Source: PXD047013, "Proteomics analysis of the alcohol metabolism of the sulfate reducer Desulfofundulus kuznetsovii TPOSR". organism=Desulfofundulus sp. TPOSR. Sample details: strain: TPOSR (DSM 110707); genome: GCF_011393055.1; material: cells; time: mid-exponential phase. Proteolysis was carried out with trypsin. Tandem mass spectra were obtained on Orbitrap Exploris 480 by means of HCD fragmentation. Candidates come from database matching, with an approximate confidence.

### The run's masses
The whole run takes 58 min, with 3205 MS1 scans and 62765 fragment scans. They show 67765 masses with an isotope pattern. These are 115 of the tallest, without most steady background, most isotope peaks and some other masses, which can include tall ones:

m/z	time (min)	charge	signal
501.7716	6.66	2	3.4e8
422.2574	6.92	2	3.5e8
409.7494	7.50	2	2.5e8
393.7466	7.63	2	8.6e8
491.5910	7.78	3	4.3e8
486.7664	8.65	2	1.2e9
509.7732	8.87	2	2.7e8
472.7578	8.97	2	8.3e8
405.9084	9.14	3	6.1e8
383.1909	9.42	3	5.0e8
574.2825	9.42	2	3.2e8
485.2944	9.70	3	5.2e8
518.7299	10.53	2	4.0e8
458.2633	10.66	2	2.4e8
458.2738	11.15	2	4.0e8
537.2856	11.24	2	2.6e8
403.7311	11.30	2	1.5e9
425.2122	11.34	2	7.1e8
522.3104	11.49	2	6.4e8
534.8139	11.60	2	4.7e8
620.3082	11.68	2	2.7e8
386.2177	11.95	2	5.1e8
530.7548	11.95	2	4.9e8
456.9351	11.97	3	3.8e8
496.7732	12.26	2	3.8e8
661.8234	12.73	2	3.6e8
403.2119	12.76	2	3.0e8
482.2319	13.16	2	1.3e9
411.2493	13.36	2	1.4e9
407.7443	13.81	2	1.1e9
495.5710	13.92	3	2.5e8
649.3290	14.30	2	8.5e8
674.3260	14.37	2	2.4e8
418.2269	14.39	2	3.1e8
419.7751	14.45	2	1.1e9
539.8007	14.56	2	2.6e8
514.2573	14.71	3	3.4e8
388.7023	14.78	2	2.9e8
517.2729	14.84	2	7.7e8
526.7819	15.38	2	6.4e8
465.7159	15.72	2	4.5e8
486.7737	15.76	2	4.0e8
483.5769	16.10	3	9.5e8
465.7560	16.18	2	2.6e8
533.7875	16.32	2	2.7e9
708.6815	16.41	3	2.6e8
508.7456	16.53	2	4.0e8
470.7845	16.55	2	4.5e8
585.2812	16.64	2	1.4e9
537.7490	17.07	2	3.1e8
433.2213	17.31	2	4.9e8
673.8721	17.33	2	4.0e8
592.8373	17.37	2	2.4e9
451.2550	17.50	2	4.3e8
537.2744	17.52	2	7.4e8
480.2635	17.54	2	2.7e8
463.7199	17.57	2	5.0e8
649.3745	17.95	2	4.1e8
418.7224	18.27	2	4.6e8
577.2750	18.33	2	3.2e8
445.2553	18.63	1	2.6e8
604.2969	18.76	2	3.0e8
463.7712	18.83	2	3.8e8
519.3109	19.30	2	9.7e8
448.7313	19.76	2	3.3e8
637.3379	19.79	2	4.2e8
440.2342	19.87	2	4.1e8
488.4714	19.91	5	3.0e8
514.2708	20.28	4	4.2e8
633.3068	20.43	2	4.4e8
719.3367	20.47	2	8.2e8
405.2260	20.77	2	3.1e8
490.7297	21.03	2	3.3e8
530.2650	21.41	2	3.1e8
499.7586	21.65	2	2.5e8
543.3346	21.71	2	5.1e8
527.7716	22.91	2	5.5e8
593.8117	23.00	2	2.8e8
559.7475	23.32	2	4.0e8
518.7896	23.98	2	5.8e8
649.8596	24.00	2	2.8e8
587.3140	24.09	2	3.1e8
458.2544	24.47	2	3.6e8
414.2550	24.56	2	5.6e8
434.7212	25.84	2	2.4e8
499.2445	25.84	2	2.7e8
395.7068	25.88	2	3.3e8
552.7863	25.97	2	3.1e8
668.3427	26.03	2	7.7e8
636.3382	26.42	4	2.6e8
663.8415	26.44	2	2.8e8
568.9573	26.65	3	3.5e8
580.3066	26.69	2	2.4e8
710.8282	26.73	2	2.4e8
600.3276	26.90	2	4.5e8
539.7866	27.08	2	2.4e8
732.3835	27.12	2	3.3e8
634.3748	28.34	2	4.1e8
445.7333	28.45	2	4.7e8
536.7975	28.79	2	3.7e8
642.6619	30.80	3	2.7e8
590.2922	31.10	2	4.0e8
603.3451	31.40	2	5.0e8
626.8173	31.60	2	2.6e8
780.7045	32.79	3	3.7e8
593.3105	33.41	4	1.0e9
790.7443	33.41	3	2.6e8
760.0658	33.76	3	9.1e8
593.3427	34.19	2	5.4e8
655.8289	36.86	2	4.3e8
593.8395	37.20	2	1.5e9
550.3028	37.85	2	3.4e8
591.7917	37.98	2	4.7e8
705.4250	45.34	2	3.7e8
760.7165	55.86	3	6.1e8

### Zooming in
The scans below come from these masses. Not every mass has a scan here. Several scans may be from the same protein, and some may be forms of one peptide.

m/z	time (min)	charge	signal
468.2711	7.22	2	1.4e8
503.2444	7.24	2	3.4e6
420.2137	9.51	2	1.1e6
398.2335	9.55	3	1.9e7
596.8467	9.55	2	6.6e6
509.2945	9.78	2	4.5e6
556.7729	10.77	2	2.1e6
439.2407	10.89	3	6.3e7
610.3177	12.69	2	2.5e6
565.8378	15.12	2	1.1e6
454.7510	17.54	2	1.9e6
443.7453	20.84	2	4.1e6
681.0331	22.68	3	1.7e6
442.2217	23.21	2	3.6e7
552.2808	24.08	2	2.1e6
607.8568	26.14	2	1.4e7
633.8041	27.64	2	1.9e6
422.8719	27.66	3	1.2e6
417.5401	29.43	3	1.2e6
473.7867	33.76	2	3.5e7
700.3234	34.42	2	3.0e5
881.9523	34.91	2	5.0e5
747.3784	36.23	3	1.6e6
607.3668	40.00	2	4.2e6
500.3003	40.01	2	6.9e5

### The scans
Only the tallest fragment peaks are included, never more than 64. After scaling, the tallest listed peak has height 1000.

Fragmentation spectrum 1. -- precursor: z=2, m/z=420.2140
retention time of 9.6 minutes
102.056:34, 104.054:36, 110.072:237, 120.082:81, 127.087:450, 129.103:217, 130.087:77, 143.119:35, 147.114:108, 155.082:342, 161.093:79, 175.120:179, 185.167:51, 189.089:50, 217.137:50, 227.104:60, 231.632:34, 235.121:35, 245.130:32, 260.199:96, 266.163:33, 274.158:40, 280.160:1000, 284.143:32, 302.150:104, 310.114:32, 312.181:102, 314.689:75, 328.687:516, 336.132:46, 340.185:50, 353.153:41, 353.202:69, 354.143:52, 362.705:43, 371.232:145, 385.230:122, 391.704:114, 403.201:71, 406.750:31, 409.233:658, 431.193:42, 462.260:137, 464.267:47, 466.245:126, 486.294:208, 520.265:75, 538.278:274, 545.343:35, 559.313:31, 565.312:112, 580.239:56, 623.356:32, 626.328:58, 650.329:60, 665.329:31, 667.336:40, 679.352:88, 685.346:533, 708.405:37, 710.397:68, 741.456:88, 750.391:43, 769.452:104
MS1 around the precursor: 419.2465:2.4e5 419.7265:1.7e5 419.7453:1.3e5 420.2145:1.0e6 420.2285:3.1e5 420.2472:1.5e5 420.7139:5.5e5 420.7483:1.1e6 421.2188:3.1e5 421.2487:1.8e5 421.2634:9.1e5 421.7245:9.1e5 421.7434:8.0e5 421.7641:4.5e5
Peptide call: GPFEPHR (99%)
Peak annotations: y1 (175.120) | y2 (312.181) | y3 (409.233) | y4 (538.278) | y5 (685.346) | y6++ (391.704) | b2 (155.082) | b3 (302.150) | b4 (431.193) | y4-H2O (520.265) | y5-H2O (667.336) | b3-H2O (284.143) | a2 (127.087) | a3 (274.158) | a4 (403.201) | internal PF-CO (217.137) | internal EP (227.104) | internal PH (235.121) | internal PF (245.130) | Imm-E (102.056) | Imm-H (110.072) | Imm-F (120.082)

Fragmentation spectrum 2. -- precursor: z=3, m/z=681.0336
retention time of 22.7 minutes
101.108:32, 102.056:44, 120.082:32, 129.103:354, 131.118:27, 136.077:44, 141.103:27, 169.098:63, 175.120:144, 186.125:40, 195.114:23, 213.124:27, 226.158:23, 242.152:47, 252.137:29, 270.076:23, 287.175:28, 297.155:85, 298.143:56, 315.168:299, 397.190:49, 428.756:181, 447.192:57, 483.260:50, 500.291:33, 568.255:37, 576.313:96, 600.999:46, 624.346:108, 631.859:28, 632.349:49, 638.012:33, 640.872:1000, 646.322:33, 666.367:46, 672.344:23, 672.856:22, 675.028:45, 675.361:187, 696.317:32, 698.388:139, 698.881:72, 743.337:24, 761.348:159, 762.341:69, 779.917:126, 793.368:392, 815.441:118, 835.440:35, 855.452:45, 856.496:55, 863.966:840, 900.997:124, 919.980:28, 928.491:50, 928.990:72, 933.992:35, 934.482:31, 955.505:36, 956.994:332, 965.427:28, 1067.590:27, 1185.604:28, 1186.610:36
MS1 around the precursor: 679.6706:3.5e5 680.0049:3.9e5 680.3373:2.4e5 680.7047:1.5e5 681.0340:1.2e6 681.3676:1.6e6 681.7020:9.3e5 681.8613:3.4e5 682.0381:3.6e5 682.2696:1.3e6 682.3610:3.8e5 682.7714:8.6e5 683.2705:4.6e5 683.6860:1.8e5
Peptide call: KGEPAYDPVLDTVRPVER (99%)
Peak annotations: y1 (175.120) | y4 (500.291) | y7 (856.496) | y7++ (428.756) | y11++ (640.872) | y12++ (698.388) | y13++ (779.917) | y14++ (815.441) | y15++ (863.966) | y15+++ (576.313) | y16++ (928.491) | y17++ (956.994) | b2 (186.125) | b3 (315.168) | b5 (483.260) | b6 (646.322) | b7 (761.348) | b17++ (933.992) | y9-NH3 (1067.590) | y15-NH3++ (855.452) | y16-NH3++ (919.980) | b2-NH3 (169.098) | b3-H2O (297.155) | b3-NH3 (298.143) | b7-H2O (743.337) | a1 (101.108) | a3 (287.175) | precursor-H2O+++ (675.028) | precursor-NH3+++ (675.361) | internal PAYD (447.192) | Imm-E (102.056) | Imm-Y (136.077) | y16++ isotope (928.990)

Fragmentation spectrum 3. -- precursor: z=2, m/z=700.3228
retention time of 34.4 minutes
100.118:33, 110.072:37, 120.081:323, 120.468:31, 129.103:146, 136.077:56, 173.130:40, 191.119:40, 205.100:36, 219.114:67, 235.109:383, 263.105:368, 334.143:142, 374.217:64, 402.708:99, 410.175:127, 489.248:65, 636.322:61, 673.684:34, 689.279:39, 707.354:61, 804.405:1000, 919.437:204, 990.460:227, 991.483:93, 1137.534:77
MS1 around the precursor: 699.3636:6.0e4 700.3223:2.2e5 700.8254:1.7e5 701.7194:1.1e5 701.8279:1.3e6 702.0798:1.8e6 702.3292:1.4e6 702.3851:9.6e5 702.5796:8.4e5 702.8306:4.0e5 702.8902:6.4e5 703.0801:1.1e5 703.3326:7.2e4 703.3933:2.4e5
Peptide call: DFFADPAFDQAR (99%)
Peak annotations: y3 (374.217) | y4 (489.248) | y5 (636.322) | y6 (707.354) | y7 (804.405) | y7++ (402.708) | y8 (919.437) | y9 (990.460) | y10 (1137.534) | b2 (263.105) | b3 (410.175) | a2 (235.109) | internal FA-CO (191.119) | internal FA (219.114) | internal FAD (334.143) | Imm-F (120.081)

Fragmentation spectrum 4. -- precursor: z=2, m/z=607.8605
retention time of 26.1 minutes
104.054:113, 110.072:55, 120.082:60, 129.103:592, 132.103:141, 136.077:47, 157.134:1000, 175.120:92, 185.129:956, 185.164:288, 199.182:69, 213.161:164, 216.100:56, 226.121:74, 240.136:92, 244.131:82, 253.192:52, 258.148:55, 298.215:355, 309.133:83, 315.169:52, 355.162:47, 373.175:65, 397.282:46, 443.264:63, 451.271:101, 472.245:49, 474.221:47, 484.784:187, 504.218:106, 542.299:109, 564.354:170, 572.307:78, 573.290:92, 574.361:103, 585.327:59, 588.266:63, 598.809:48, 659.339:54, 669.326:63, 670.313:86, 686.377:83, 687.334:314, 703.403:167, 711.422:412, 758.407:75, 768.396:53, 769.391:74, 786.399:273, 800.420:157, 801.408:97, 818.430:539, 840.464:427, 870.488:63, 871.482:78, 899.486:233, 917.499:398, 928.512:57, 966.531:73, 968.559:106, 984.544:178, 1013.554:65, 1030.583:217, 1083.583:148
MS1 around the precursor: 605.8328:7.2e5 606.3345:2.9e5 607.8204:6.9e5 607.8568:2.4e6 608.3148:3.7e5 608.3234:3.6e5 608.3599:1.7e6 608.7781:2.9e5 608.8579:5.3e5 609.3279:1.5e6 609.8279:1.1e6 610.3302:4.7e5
Peptide call: AIIVDEKTNVL (90%)
Peak annotations: y1 (132.103) | y5 (574.361) | y6 (703.403) | y7 (818.430) | y8 (917.499) | y9 (1030.583) | b2 (185.129) | b3 (298.215) | b4 (397.282) | b8 (870.488) | b9 (984.544) | y2-H2O (213.161) | y6-NH3 (686.377) | y7-H2O (800.420) | y7-NH3 (801.408) | y8-H2O (899.486) | y9-NH3 (1013.554) | b9-H2O (966.531) | a2 (157.134) | internal TN (216.100) | internal EK-H2O (240.136) | internal EK (258.148) | internal TNV (315.169) | internal DEK-H2O (355.162) | internal DEK (373.175) | internal KTNV (443.264) | internal VDEK (472.245) | internal DEKT (474.221)

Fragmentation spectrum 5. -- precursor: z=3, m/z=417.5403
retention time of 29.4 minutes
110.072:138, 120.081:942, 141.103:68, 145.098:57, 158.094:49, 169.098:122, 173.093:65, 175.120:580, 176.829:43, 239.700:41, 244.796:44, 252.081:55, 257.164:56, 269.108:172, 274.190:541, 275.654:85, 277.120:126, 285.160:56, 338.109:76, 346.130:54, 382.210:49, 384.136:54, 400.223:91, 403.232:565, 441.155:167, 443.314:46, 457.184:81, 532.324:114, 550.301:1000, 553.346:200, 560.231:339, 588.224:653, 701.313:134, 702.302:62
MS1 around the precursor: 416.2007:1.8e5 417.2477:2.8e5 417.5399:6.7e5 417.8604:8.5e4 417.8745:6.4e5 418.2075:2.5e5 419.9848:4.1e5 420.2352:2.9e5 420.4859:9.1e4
Peptide call: MHDGFLFEVR (50%); alternatively MHDGFIFEVR (50%)
Peak annotations for the leading candidate: y1 (175.120) | y2 (274.190) | y3 (403.232) | y4 (550.301) | y4++ (275.654) | b2 (269.108) | b3 (384.136) | b4 (441.155) | b5 (588.224) | b6 (701.313) | y1-NH3 (158.094) | y2-NH3 (257.164) | a5 (560.231) | internal FE (277.120) | internal HDGF (457.184) | Imm-H (110.072) | Imm-F (120.081)

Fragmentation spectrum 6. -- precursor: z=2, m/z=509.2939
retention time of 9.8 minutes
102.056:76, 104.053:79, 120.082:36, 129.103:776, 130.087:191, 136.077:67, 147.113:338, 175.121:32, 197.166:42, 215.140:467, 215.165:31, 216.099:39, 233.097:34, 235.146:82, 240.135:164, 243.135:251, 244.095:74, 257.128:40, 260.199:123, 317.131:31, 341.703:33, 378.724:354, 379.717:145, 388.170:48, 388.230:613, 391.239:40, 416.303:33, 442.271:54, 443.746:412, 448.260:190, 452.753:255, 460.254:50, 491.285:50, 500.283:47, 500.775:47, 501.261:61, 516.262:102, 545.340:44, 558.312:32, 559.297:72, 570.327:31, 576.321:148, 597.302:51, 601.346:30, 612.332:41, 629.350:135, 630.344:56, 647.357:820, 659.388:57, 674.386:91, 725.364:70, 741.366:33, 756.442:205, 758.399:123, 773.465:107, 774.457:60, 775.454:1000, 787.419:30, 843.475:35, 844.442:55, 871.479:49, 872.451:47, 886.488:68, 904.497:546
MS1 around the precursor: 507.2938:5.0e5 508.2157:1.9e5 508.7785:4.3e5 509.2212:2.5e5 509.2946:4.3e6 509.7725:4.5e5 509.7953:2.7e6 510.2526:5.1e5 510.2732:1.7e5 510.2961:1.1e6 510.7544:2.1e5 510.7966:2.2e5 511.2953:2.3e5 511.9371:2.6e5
Peptide call: IEKAQGMLK (99%)
Peak annotations: y1 (147.113) | y2 (260.199) | y3 (391.239) | y4 (448.260) | y5 (576.321) | y6 (647.357) | y7 (775.454) | y7++ (388.230) | y8 (904.497) | y8++ (452.753) | b2 (243.135) | b4 (442.271) | b5 (570.327) | b8 (871.479) | y1-H2O (129.103) | y1-NH3 (130.087) | y5-NH3 (559.297) | y7-NH3++ (379.717) | y8-H2O (886.488) | y8-H2O++ (443.746) | b7-NH3 (741.366) | a2 (215.140) | a8 (843.475) | internal AQG (257.128) | internal QGM (317.131) | internal AQGM (388.170) | Imm-E (102.056) | Imm-M (104.053)

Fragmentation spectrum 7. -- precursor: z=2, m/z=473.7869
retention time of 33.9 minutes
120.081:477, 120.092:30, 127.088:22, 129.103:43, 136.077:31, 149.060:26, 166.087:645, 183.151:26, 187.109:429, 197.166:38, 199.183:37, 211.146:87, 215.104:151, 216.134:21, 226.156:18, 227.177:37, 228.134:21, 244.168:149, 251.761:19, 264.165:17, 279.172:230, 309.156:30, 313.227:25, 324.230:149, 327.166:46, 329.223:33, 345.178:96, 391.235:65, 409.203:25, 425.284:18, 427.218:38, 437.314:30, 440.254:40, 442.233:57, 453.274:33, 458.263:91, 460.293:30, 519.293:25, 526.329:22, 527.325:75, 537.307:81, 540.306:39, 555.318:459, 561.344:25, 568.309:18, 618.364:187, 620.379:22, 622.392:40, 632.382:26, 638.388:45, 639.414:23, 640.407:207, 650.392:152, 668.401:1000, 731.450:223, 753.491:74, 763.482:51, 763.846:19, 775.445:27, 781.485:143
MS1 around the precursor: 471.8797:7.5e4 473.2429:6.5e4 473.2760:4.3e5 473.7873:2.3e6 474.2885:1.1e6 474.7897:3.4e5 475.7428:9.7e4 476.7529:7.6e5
Peptide call: KSEPIIIF (99%)
Peak annotations: y1 (166.087) | y2 (279.172) | b2 (216.134) | b3 (345.178) | b4 (442.233) | b5 (555.318) | b6 (668.401) | b7 (781.485) | b3-H2O (327.166) | b5-H2O (537.307) | b6-H2O (650.392) | b7-H2O (763.482) | a5 (527.325) | a6 (640.407) | a7 (753.491) | internal PI-CO (183.151) | internal II-CO (199.183) | internal PI (211.146) | internal II (227.177) | internal PII (324.230) | internal SEPI (427.218) | internal PIII (437.314) | internal EPII (453.274) | Imm-F (120.081)

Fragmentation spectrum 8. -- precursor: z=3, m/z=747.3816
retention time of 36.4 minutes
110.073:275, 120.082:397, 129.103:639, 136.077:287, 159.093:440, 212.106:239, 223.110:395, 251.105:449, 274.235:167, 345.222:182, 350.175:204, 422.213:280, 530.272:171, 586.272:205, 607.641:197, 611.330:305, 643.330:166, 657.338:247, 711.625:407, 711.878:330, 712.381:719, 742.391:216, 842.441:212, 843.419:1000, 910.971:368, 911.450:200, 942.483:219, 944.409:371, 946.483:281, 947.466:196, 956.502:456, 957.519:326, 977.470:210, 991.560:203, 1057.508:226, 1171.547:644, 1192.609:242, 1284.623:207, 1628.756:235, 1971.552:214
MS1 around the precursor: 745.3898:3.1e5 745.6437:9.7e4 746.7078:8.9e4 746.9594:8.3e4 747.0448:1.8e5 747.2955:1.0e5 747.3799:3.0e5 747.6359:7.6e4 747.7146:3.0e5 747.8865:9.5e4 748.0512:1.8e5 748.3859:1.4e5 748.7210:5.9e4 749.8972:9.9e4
Peptide call: SYVAHVGDDINLIMTHELGR (99%)
Peak annotations: y3 (345.222) | y5 (611.330) | y6 (712.381) | y7 (843.419) | y7++ (422.213) | y8 (956.502) | b2 (251.105) | b3 (350.175) | b6 (657.338) | b9 (944.409) | b10 (1057.508) | b11 (1171.547) | b11++ (586.272) | b12 (1284.623) | a2 (223.110) | Imm-H (110.073) | Imm-Y (136.077)

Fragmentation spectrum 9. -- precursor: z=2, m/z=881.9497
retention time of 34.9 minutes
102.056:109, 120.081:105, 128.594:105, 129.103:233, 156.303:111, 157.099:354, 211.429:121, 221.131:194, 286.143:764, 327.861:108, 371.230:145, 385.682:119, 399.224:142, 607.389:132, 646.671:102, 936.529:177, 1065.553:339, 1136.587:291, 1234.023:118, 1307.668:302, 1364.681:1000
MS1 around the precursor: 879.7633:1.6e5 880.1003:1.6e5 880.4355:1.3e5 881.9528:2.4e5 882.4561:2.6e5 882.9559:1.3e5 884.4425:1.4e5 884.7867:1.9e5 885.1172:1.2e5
Peptide call: VGEIGGNAEEEASLFIK (90%)
Peak annotations: y5 (607.389) | y8 (936.529) | y9 (1065.553) | y10 (1136.587) | y12 (1307.668) | y13 (1364.681) | b2 (157.099) | b3 (286.143) | b4 (399.224) | a2 (129.103) | a4 (371.230) | Imm-E (102.056) | Imm-F (120.081)

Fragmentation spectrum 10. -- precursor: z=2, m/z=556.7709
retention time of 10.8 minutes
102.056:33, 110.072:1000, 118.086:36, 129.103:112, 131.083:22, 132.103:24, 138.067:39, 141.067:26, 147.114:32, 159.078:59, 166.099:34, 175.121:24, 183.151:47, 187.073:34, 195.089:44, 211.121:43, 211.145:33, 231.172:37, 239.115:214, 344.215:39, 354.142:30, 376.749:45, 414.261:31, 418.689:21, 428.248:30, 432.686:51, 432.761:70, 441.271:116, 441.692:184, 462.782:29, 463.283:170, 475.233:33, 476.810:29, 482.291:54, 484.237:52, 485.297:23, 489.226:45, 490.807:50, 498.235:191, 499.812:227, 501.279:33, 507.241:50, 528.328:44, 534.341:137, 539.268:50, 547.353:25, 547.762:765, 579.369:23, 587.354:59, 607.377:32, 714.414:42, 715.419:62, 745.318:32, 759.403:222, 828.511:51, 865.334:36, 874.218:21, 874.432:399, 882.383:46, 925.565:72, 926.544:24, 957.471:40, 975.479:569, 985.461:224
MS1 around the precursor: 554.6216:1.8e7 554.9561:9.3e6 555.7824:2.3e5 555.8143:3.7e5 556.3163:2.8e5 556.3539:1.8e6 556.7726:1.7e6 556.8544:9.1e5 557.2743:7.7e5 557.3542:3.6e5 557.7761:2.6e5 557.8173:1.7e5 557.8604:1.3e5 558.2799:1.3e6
Peptide call: HTDGDRAEIV (98%)
Peak annotations: y1 (118.086) | y2 (231.172) | y5 (587.354) | y7 (759.403) | y8 (874.432) | y9 (975.479) | b2 (239.115) | b3 (354.142) | b8 (882.383) | b8++ (441.692) | b9++ (498.235) | y9-H2O (957.471) | b8-H2O++ (432.686) | b9-H2O++ (489.226) | a2 (211.121) | precursor-H2O++ (547.762) | Imm-E (102.056) | Imm-H (110.072)

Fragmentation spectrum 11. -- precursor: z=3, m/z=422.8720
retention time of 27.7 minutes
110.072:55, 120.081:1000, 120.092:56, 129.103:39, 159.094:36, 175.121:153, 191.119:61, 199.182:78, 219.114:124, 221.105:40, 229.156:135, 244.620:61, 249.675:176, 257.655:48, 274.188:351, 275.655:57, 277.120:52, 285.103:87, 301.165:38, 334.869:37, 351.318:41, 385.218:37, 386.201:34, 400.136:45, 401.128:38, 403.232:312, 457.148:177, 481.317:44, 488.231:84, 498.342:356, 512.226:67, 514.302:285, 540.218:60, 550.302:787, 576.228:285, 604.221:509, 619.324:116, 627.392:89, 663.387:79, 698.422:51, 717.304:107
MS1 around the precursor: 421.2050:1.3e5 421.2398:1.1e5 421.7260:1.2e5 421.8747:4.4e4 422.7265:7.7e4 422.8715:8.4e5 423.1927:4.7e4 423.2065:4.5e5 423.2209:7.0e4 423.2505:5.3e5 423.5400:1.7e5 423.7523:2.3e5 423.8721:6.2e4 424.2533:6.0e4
Peptide call: M[+15.9949]HDGFLFEVR (45%); alternatively M[+15.9949]HDGFIFEVR (45%)
Peak annotations for the leading candidate: y1 (175.121) | y2 (274.188) | y3 (403.232) | y4 (550.302) | y4++ (275.655) | y5 (663.387) | b2 (285.103) | b3 (400.136) | b4 (457.148) | b5 (604.221) | b6 (717.304) | y3-H2O (385.218) | y3-NH3 (386.201) | b2-CH4SO (221.105) | a5 (576.228) | internal FE (277.120) | Imm-H (110.072) | Imm-F (120.081)

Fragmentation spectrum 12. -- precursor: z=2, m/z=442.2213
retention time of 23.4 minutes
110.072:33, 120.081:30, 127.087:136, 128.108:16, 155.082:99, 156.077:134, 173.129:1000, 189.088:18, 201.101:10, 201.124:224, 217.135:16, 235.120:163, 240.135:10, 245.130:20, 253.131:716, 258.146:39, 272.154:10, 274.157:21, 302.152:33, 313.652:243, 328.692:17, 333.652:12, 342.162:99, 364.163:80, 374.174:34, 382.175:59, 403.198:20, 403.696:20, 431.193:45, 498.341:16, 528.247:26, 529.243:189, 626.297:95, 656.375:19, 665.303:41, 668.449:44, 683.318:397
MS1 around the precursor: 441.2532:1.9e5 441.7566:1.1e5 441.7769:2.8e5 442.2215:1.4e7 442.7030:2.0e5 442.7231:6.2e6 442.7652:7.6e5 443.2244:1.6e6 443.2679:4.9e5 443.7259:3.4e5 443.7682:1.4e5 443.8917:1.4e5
Peptide call: SLGPFEPH (99%)
Peak annotations: y1 (156.077) | y2 (253.131) | y3 (382.175) | y4 (529.243) | y5 (626.297) | y5++ (313.652) | y6 (683.318) | y6++ (342.162) | b2 (201.124) | b3 (258.146) | y2-H2O (235.120) | y3-H2O (364.163) | y6-H2O (665.303) | b3-H2O (240.135) | a2 (173.129) | internal GP-CO (127.087) | internal GP (155.082) | internal PF-CO (217.135) | internal PF (245.130) | internal GPF (302.152) | internal PFE (374.174) | internal GPFE (431.193) | Imm-H (110.072) | Imm-F (120.081)

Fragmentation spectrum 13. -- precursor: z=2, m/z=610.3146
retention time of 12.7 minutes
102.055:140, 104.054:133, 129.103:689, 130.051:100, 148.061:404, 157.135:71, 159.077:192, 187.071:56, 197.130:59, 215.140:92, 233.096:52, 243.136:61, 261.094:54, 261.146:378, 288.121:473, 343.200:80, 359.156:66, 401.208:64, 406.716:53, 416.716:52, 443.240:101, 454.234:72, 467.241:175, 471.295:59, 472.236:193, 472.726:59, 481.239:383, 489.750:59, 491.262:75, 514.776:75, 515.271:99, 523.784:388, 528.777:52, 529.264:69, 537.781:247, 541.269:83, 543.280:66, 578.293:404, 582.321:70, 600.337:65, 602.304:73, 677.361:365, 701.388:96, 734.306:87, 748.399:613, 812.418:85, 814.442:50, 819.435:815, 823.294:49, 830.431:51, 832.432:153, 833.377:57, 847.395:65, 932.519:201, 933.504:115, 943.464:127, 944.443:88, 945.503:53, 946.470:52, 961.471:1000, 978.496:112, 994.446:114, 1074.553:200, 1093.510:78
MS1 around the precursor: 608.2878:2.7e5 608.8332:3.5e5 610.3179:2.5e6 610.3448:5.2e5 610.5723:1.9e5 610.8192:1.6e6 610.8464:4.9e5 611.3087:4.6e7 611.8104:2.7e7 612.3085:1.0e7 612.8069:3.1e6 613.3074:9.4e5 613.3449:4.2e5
Peptide call: TGEIAAVSSTQR (90%)
Peak annotations: y4 (491.262) | y5 (578.293) | y6 (677.361) | y7 (748.399) | y8 (819.435) | y9 (932.519) | b2 (159.077) | b3 (288.121) | b4 (401.208) | b6 (543.280) | b5-H2O (454.234) | Imm-E (102.055)

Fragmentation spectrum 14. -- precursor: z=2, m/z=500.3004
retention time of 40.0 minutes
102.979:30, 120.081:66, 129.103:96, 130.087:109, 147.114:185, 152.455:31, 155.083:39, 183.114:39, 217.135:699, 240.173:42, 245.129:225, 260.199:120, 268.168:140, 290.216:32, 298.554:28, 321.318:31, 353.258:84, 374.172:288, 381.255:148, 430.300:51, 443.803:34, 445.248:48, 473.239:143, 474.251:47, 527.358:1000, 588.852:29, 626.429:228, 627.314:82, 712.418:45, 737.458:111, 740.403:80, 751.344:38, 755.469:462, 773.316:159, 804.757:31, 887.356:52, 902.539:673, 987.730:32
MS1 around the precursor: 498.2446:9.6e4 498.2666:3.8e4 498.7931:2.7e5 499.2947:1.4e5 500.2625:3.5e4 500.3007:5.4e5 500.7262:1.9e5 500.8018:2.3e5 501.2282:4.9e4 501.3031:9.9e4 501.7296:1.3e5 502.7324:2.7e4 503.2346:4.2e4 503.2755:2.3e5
Peptide call: PFEVPGLIK (90%); alternatively PFEVPGLLK (10%)
Peak annotations for the leading candidate: y1 (147.114) | y2 (260.199) | y4 (430.300) | y5 (527.358) | y6 (626.429) | y7 (755.469) | y8 (902.539) | b2 (245.129) | b3 (374.172) | b4 (473.239) | b6 (627.314) | b7 (740.403) | y1-H2O (129.103) | y1-NH3 (130.087) | y7-H2O (737.458) | a2 (217.135) | a4 (445.248) | internal PG (155.083) | internal PGL (268.168) | Imm-F (120.081)

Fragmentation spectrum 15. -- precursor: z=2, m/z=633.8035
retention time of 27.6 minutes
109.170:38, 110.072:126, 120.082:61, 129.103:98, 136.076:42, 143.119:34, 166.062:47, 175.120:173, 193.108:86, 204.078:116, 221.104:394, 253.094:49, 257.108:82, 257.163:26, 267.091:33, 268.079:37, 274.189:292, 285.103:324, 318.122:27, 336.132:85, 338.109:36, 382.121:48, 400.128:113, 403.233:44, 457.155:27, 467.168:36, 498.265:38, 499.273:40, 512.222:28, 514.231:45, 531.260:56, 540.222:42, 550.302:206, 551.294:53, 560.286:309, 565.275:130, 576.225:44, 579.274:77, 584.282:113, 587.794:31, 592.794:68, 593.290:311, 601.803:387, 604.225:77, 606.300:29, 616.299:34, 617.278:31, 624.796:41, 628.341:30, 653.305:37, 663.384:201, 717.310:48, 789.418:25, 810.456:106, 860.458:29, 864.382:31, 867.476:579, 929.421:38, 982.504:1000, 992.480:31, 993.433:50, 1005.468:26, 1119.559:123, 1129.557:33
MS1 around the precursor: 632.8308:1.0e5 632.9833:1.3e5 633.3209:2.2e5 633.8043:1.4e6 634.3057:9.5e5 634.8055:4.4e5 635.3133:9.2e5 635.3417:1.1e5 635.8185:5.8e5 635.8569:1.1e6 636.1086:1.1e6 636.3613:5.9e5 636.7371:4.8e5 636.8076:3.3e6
Peptide call: M[+15.9949]HDGFLFEVR (50%); alternatively M[+15.9949]HDGFIFEVR (50%)
Peak annotations for the leading candidate: y1 (175.120) | y2 (274.189) | y3 (403.233) | y4 (550.302) | y5 (663.384) | y6 (810.456) | y7 (867.476) | y8 (982.504) | y9 (1119.559) | y9++ (560.286) | b2 (285.103) | b3 (400.128) | b4 (457.155) | b5 (604.225) | b6 (717.310) | b7 (864.382) | b8 (993.433) | y2-NH3 (257.163) | b2-CH4SO (221.104) | b2-H2O (267.091) | b3-CH4SO (336.132) | b3-H2O (382.121) | b5-CH4SO (540.222) | b6-CH4SO (653.305) | b8-CH4SO (929.421) | a2 (257.108) | a5 (576.225) | precursor-CH4SO++ (601.803) | precursor-H2O++ (624.796) | internal HD (253.094) | Imm-H (110.072) | Imm-F (120.082)

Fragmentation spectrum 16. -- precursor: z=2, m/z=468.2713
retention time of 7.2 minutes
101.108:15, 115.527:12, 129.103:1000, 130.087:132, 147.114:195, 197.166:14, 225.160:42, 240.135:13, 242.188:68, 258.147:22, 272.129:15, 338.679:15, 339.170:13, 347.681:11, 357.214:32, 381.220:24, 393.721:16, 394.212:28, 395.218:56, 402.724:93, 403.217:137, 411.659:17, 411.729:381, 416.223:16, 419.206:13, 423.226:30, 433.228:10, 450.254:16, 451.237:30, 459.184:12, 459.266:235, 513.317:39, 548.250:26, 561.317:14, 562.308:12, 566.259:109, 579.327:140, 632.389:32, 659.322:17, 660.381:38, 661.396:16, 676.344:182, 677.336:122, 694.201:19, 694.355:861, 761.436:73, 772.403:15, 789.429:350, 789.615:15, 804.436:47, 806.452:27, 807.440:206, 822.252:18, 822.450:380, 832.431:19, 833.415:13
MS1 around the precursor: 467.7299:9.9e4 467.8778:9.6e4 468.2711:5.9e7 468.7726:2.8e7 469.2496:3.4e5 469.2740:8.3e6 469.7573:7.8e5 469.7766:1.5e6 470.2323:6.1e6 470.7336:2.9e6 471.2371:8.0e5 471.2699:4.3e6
Peptide call: LKDRFEK (99%)
Peak annotations: y1 (147.114) | y3 (423.226) | y4 (579.327) | y5 (694.355) | y5++ (347.681) | y6 (822.450) | y6++ (411.729) | b2 (242.188) | b3 (357.214) | b4 (513.317) | b5 (660.381) | b6 (789.429) | b6++ (395.218) | y1-H2O (129.103) | y1-NH3 (130.087) | y2-H2O (258.147) | y4-H2O (561.317) | y5-H2O (676.344) | y5-H2O++ (338.679) | y5-NH3++ (339.170) | y6-H2O (804.436) | y6-H2O++ (402.724) | y6-NH3++ (403.217) | b2-NH3 (225.160) | b6-NH3 (772.403) | a5 (632.389) | a6 (761.436) | precursor-H2O++ (459.266) | internal DRF (419.206) | internal DRFE (548.250) | Imm-K (101.108)

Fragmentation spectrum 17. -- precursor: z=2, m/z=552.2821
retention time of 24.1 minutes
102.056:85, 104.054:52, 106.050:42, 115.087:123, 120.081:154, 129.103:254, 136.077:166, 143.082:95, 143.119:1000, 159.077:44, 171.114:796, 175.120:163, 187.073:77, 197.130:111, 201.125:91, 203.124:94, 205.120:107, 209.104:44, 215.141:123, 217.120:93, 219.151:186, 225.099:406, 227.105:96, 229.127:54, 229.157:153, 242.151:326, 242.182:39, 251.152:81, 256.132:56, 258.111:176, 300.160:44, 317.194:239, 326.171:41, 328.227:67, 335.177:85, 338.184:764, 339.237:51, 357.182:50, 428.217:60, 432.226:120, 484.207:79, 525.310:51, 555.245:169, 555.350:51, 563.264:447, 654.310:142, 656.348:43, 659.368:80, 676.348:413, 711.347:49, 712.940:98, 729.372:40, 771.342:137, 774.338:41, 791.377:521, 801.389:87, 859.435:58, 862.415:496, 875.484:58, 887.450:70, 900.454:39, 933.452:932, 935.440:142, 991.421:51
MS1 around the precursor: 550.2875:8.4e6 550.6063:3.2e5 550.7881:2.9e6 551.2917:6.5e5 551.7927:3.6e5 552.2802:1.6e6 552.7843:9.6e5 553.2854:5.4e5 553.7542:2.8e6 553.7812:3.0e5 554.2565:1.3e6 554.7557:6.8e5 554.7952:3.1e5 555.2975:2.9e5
Peptide call: AVAADIMDAAR (99%)
Peak annotations: y1 (175.120) | y3 (317.194) | y4 (432.226) | y5 (563.264) | y6 (676.348) | y7 (791.377) | y8 (862.415) | y9 (933.452) | b2 (171.114) | b3 (242.151) | b5 (428.217) | a2 (143.119) | internal AA-CO (115.087) | internal AA (143.082) | internal AD-CO (159.077) | internal AD (187.073) | internal AAD (258.111) | internal VAAD (357.182) | Imm-M (104.054)

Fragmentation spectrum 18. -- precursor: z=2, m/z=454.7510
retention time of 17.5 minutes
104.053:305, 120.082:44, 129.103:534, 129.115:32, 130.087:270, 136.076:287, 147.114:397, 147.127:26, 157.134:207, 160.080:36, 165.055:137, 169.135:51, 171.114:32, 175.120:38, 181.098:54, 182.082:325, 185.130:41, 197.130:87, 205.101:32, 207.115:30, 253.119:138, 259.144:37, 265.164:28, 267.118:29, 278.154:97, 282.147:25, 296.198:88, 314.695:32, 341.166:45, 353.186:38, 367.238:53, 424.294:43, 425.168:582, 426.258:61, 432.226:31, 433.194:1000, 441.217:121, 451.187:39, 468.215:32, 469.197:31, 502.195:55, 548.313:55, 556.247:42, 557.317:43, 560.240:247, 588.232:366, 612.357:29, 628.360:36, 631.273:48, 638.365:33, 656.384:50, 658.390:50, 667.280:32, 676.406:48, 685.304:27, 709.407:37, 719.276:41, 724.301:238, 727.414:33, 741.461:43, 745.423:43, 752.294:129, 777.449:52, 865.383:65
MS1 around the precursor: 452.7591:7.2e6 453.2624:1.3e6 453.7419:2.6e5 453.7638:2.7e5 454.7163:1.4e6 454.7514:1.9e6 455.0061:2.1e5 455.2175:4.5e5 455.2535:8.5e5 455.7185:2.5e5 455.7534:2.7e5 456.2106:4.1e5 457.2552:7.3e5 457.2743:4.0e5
Peptide call: MTKPVVAY (99%)
Peak annotations: y1 (182.082) | y2 (253.119) | y5 (548.313) | y6 (676.406) | y7 (777.449) | b5 (557.317) | b6 (656.384) | b7 (727.414) | b4-NH3 (441.217) | b6-H2O (638.365) | b7-H2O (709.407) | a2 (205.101) | internal PVV (296.198) | internal PVVA (367.238) | internal KPVV (424.294) | Imm-M (104.053) | Imm-Y (136.076)

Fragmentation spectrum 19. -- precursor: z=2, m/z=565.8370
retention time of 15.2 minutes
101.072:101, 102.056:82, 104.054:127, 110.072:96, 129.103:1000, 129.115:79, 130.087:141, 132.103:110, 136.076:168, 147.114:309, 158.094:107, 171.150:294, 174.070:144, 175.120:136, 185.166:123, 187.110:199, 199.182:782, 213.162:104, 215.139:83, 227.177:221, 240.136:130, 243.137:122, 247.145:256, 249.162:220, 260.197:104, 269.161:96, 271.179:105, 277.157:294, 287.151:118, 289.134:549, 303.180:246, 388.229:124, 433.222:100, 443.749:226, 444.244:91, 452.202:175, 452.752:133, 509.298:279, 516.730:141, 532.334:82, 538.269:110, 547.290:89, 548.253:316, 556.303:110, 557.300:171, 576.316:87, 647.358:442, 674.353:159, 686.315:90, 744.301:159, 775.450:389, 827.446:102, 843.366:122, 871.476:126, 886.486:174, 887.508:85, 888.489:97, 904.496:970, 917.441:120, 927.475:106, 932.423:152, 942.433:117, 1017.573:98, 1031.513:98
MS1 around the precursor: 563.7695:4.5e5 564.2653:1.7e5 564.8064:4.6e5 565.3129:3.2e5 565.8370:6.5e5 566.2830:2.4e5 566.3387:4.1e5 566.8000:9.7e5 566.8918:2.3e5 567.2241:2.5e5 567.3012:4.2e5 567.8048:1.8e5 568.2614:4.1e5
Compared with scan 6, the neutral mass is about 113.09 Da heavier. The peaks in common include scan 6's y1, y2, y5, y6, y7, y7++, y8 and y8++.
Peptide call: LIEKAQGMLK (99%)
Peak annotations: y1 (147.114) | y2 (260.197) | y5 (576.316) | y6 (647.358) | y7 (775.450) | y7++ (388.229) | y8 (904.496) | y8++ (452.752) | y9 (1017.573) | y9++ (509.298) | b2 (227.177) | b8 (871.476) | y1-H2O (129.103) | y1-NH3 (130.087) | y8-H2O (886.486) | y8-H2O++ (443.749) | y8-NH3++ (444.244) | a2 (199.182) | Imm-Q (101.072) | Imm-E (102.056) | Imm-M (104.054)

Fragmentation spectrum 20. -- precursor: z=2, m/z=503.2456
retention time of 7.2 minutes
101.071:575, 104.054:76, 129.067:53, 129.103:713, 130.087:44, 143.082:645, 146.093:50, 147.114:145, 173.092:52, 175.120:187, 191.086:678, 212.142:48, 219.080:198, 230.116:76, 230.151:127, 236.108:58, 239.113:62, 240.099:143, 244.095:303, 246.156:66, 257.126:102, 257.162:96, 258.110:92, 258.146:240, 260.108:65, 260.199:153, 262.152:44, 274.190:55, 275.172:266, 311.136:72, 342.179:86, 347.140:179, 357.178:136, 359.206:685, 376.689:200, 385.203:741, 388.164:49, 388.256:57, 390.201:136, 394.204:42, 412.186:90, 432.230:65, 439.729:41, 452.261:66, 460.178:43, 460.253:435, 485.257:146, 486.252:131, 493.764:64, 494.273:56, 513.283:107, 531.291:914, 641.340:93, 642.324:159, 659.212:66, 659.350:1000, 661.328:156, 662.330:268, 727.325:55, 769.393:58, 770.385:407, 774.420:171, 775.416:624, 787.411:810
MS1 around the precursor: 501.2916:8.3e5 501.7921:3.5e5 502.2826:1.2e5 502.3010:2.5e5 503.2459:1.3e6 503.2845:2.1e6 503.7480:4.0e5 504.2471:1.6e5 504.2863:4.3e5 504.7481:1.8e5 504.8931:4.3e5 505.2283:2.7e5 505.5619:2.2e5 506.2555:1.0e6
Peptide call: SMQQATPSR (99%)
Peak annotations: y1 (175.120) | y2 (262.152) | y3 (359.206) | y4 (460.253) | y5 (531.291) | y6 (659.350) | y7 (787.411) | b2 (219.080) | b3 (347.140) | y3-NH3 (342.179) | y5-H2O (513.283) | y6-H2O (641.340) | y6-NH3 (642.324) | y7-H2O (769.393) | y7-NH3 (770.385) | y7-H2O++ (385.203) | a2 (191.086) | internal AT (173.092) | internal QQ (257.126) | internal MQ (260.108) | internal ATPS (357.178) | internal MQQ (388.164) | Imm-Q (101.071) | Imm-M (104.054)

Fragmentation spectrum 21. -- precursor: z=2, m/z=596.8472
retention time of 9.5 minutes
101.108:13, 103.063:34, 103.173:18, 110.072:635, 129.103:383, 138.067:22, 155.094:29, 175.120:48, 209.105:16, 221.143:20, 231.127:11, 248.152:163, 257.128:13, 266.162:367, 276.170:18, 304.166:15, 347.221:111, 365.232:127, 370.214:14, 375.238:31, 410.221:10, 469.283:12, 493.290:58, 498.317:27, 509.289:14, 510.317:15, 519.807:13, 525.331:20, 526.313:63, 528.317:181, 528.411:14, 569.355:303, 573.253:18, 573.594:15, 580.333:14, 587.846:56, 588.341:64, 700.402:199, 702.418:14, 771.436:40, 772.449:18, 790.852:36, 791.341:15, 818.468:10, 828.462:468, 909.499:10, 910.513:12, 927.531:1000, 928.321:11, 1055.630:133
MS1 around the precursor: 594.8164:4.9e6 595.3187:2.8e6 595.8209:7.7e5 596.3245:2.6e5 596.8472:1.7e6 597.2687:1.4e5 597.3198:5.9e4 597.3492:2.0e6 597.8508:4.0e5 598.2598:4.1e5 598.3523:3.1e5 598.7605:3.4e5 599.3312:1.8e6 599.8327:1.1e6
Peptide call: HKVGAPVEISR (99%)
Peak annotations: y1 (175.120) | y3 (375.238) | y6 (700.402) | y7 (771.436) | y8 (828.462) | y9 (927.531) | y10 (1055.630) | y10++ (528.317) | b2 (266.162) | b3 (365.232) | b5 (493.290) | y10-NH3++ (519.807) | b2-H2O (248.152) | b3-H2O (347.221) | precursor-H2O++ (587.846) | Imm-K (101.108) | Imm-H (110.072)

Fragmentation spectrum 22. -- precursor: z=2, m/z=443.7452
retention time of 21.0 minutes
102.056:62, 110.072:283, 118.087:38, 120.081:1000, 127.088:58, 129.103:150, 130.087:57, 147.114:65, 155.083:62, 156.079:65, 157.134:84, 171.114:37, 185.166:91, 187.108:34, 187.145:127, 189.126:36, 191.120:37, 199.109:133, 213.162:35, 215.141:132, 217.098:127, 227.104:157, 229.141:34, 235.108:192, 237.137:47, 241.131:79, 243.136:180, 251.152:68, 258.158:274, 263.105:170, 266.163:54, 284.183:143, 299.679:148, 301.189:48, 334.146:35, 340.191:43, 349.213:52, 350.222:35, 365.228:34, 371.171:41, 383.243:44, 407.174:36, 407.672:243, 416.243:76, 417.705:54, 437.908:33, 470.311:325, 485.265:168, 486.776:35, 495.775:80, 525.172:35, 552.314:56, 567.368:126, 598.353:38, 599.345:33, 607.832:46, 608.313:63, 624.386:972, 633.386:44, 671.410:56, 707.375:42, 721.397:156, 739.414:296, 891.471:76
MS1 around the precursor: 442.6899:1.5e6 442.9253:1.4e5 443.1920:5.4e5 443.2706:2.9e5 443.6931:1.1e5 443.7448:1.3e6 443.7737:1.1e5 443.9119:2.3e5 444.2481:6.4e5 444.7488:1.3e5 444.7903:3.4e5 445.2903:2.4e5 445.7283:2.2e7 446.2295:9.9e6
Peptide call: FDGPPRVV (98%)
Peak annotations: y1 (118.087) | y4 (470.311) | y5 (567.368) | y5++ (284.183) | y6 (624.386) | y7 (739.414) | b2 (263.105) | y7-H2O (721.397) | a2 (235.108) | internal GP-CO (127.088) | internal GP (155.083) | Imm-F (120.081)

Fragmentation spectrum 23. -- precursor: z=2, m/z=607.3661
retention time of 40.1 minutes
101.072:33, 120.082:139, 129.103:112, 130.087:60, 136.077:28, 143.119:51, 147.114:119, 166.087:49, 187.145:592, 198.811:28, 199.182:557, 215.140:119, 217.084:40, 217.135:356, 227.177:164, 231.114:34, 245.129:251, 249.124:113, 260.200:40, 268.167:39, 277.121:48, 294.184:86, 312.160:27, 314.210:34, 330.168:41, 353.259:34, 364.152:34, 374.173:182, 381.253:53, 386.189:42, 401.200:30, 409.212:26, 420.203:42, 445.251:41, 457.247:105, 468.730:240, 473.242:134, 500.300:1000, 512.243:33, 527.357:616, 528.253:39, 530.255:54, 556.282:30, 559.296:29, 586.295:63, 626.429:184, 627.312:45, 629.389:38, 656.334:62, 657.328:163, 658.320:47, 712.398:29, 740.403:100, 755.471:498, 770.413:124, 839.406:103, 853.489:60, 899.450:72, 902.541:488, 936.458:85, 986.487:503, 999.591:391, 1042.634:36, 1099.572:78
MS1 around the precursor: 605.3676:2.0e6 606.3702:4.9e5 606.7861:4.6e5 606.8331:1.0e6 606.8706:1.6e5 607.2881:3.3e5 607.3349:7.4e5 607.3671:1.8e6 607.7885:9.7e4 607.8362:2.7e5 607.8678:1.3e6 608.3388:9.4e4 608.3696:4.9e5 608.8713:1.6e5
Compared with scan 14, this peptide measures about 214.13 Da heavier. The peaks in common include that scan's y1, y2, y5, y6, y7 and y8.
Peptide call: TLPFEVPGLIK (99%)
Peak annotations: y1 (147.114) | y2 (260.200) | y5 (527.357) | y6 (626.429) | y7 (755.471) | y8 (902.541) | y9 (999.591) | y9++ (500.300) | b2 (215.140) | y1-H2O (129.103) | y1-NH3 (130.087) | b3-H2O (294.184) | a2 (187.145) | internal LI-CO (199.182) | internal PF-CO (217.135) | internal LI (227.177) | internal PF (245.129) | internal FE-CO (249.124) | internal PGL (268.167) | internal FE (277.121) | internal PFE (374.173) | internal PGLI (381.253) | internal PFEV (473.242) | Imm-F (120.082)

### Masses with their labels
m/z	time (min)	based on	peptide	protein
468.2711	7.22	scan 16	LKDRFEK	fbp
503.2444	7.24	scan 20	SMQQATPSR	fbp
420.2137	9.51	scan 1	GPFEPHR	fbp
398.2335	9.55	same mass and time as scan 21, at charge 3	HKVGAPVEISR	Homoserine dehydrogenase (A0A1M6MCQ2)
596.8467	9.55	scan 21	HKVGAPVEISR	Homoserine dehydrogenase (A0A1M6MCQ2)
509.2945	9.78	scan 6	IEKAQGMLK	fbp
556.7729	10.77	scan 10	HTDGDRAEIV	Homoserine dehydrogenase (A0A1M6MCQ2)
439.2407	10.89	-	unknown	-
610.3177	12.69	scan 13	TGEIAAVSSTQR	fbp
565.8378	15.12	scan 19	LIEKAQGMLK	fbp
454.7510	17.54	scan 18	MTKPVVAY	sucD
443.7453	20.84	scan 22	FDGPPRVV	fbp
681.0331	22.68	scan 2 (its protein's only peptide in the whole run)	KGEPAYDPVLDTVRPVER	Putative zinc-or iron-chelating domain-containing protein (A0A1M6EVQ5) (rests on one peptide)
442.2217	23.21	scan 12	SLGPFEPH	fbp
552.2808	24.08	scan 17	AVAADIMDAAR	Homoserine dehydrogenase (A0A1M6MCQ2)
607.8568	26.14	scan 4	AIIVDEKTNVL	sucD
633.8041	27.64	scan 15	M[+15.9949]HDGFLFEVR (I or L uncertain)	fbp
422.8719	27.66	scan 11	M[+15.9949]HDGFLFEVR (I or L uncertain)	fbp
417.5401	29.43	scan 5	MHDGFLFEVR (I or L uncertain)	fbp
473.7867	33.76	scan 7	KSEPIIIF	fbp
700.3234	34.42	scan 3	DFFADPAFDQAR	fbp
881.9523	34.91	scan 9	VGEIGGNAEEEASLFIK	sucD
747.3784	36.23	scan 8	SYVAHVGDDINLIMTHELGR	fbp
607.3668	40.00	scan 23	TLPFEVPGLIK	sucD
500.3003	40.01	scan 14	PFEVPGLIK	sucD

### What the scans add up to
- Scans 1, 3, 5, 6, 7, 8, 11, 12, 13, 15, 16, 19, 20 and 22: 12 peptides of Fructose-1,6-bisphosphate aldolase/phosphatase (fbp, A0A1M6EZI1, Desulfofundulus thermosubterraneus). These scans cover residues 27-36, 44-63, 120-127, 160-169, 208-219, 275-291, 307-318, 330-338 and 356-362 of its 364 residues.
- Scans 4, 9, 14, 18 and 23: 5 peptides of Succinate--CoA ligase [ADP-forming] subunit alpha (sucD, A0A1M6BJV2, Desulfofundulus thermosubterraneus). These scans cover residues 2-12, 207-223, 225-232 and 274-284 of its 288 residues.
- Scans 10, 17 and 21: 3 peptides of Homoserine dehydrogenase (SAMN02745219_03400, A0A1M6MCQ2, Desulfofundulus thermosubterraneus). These scans cover residues 32-42, 310-320 and 384-393 of its 429 residues.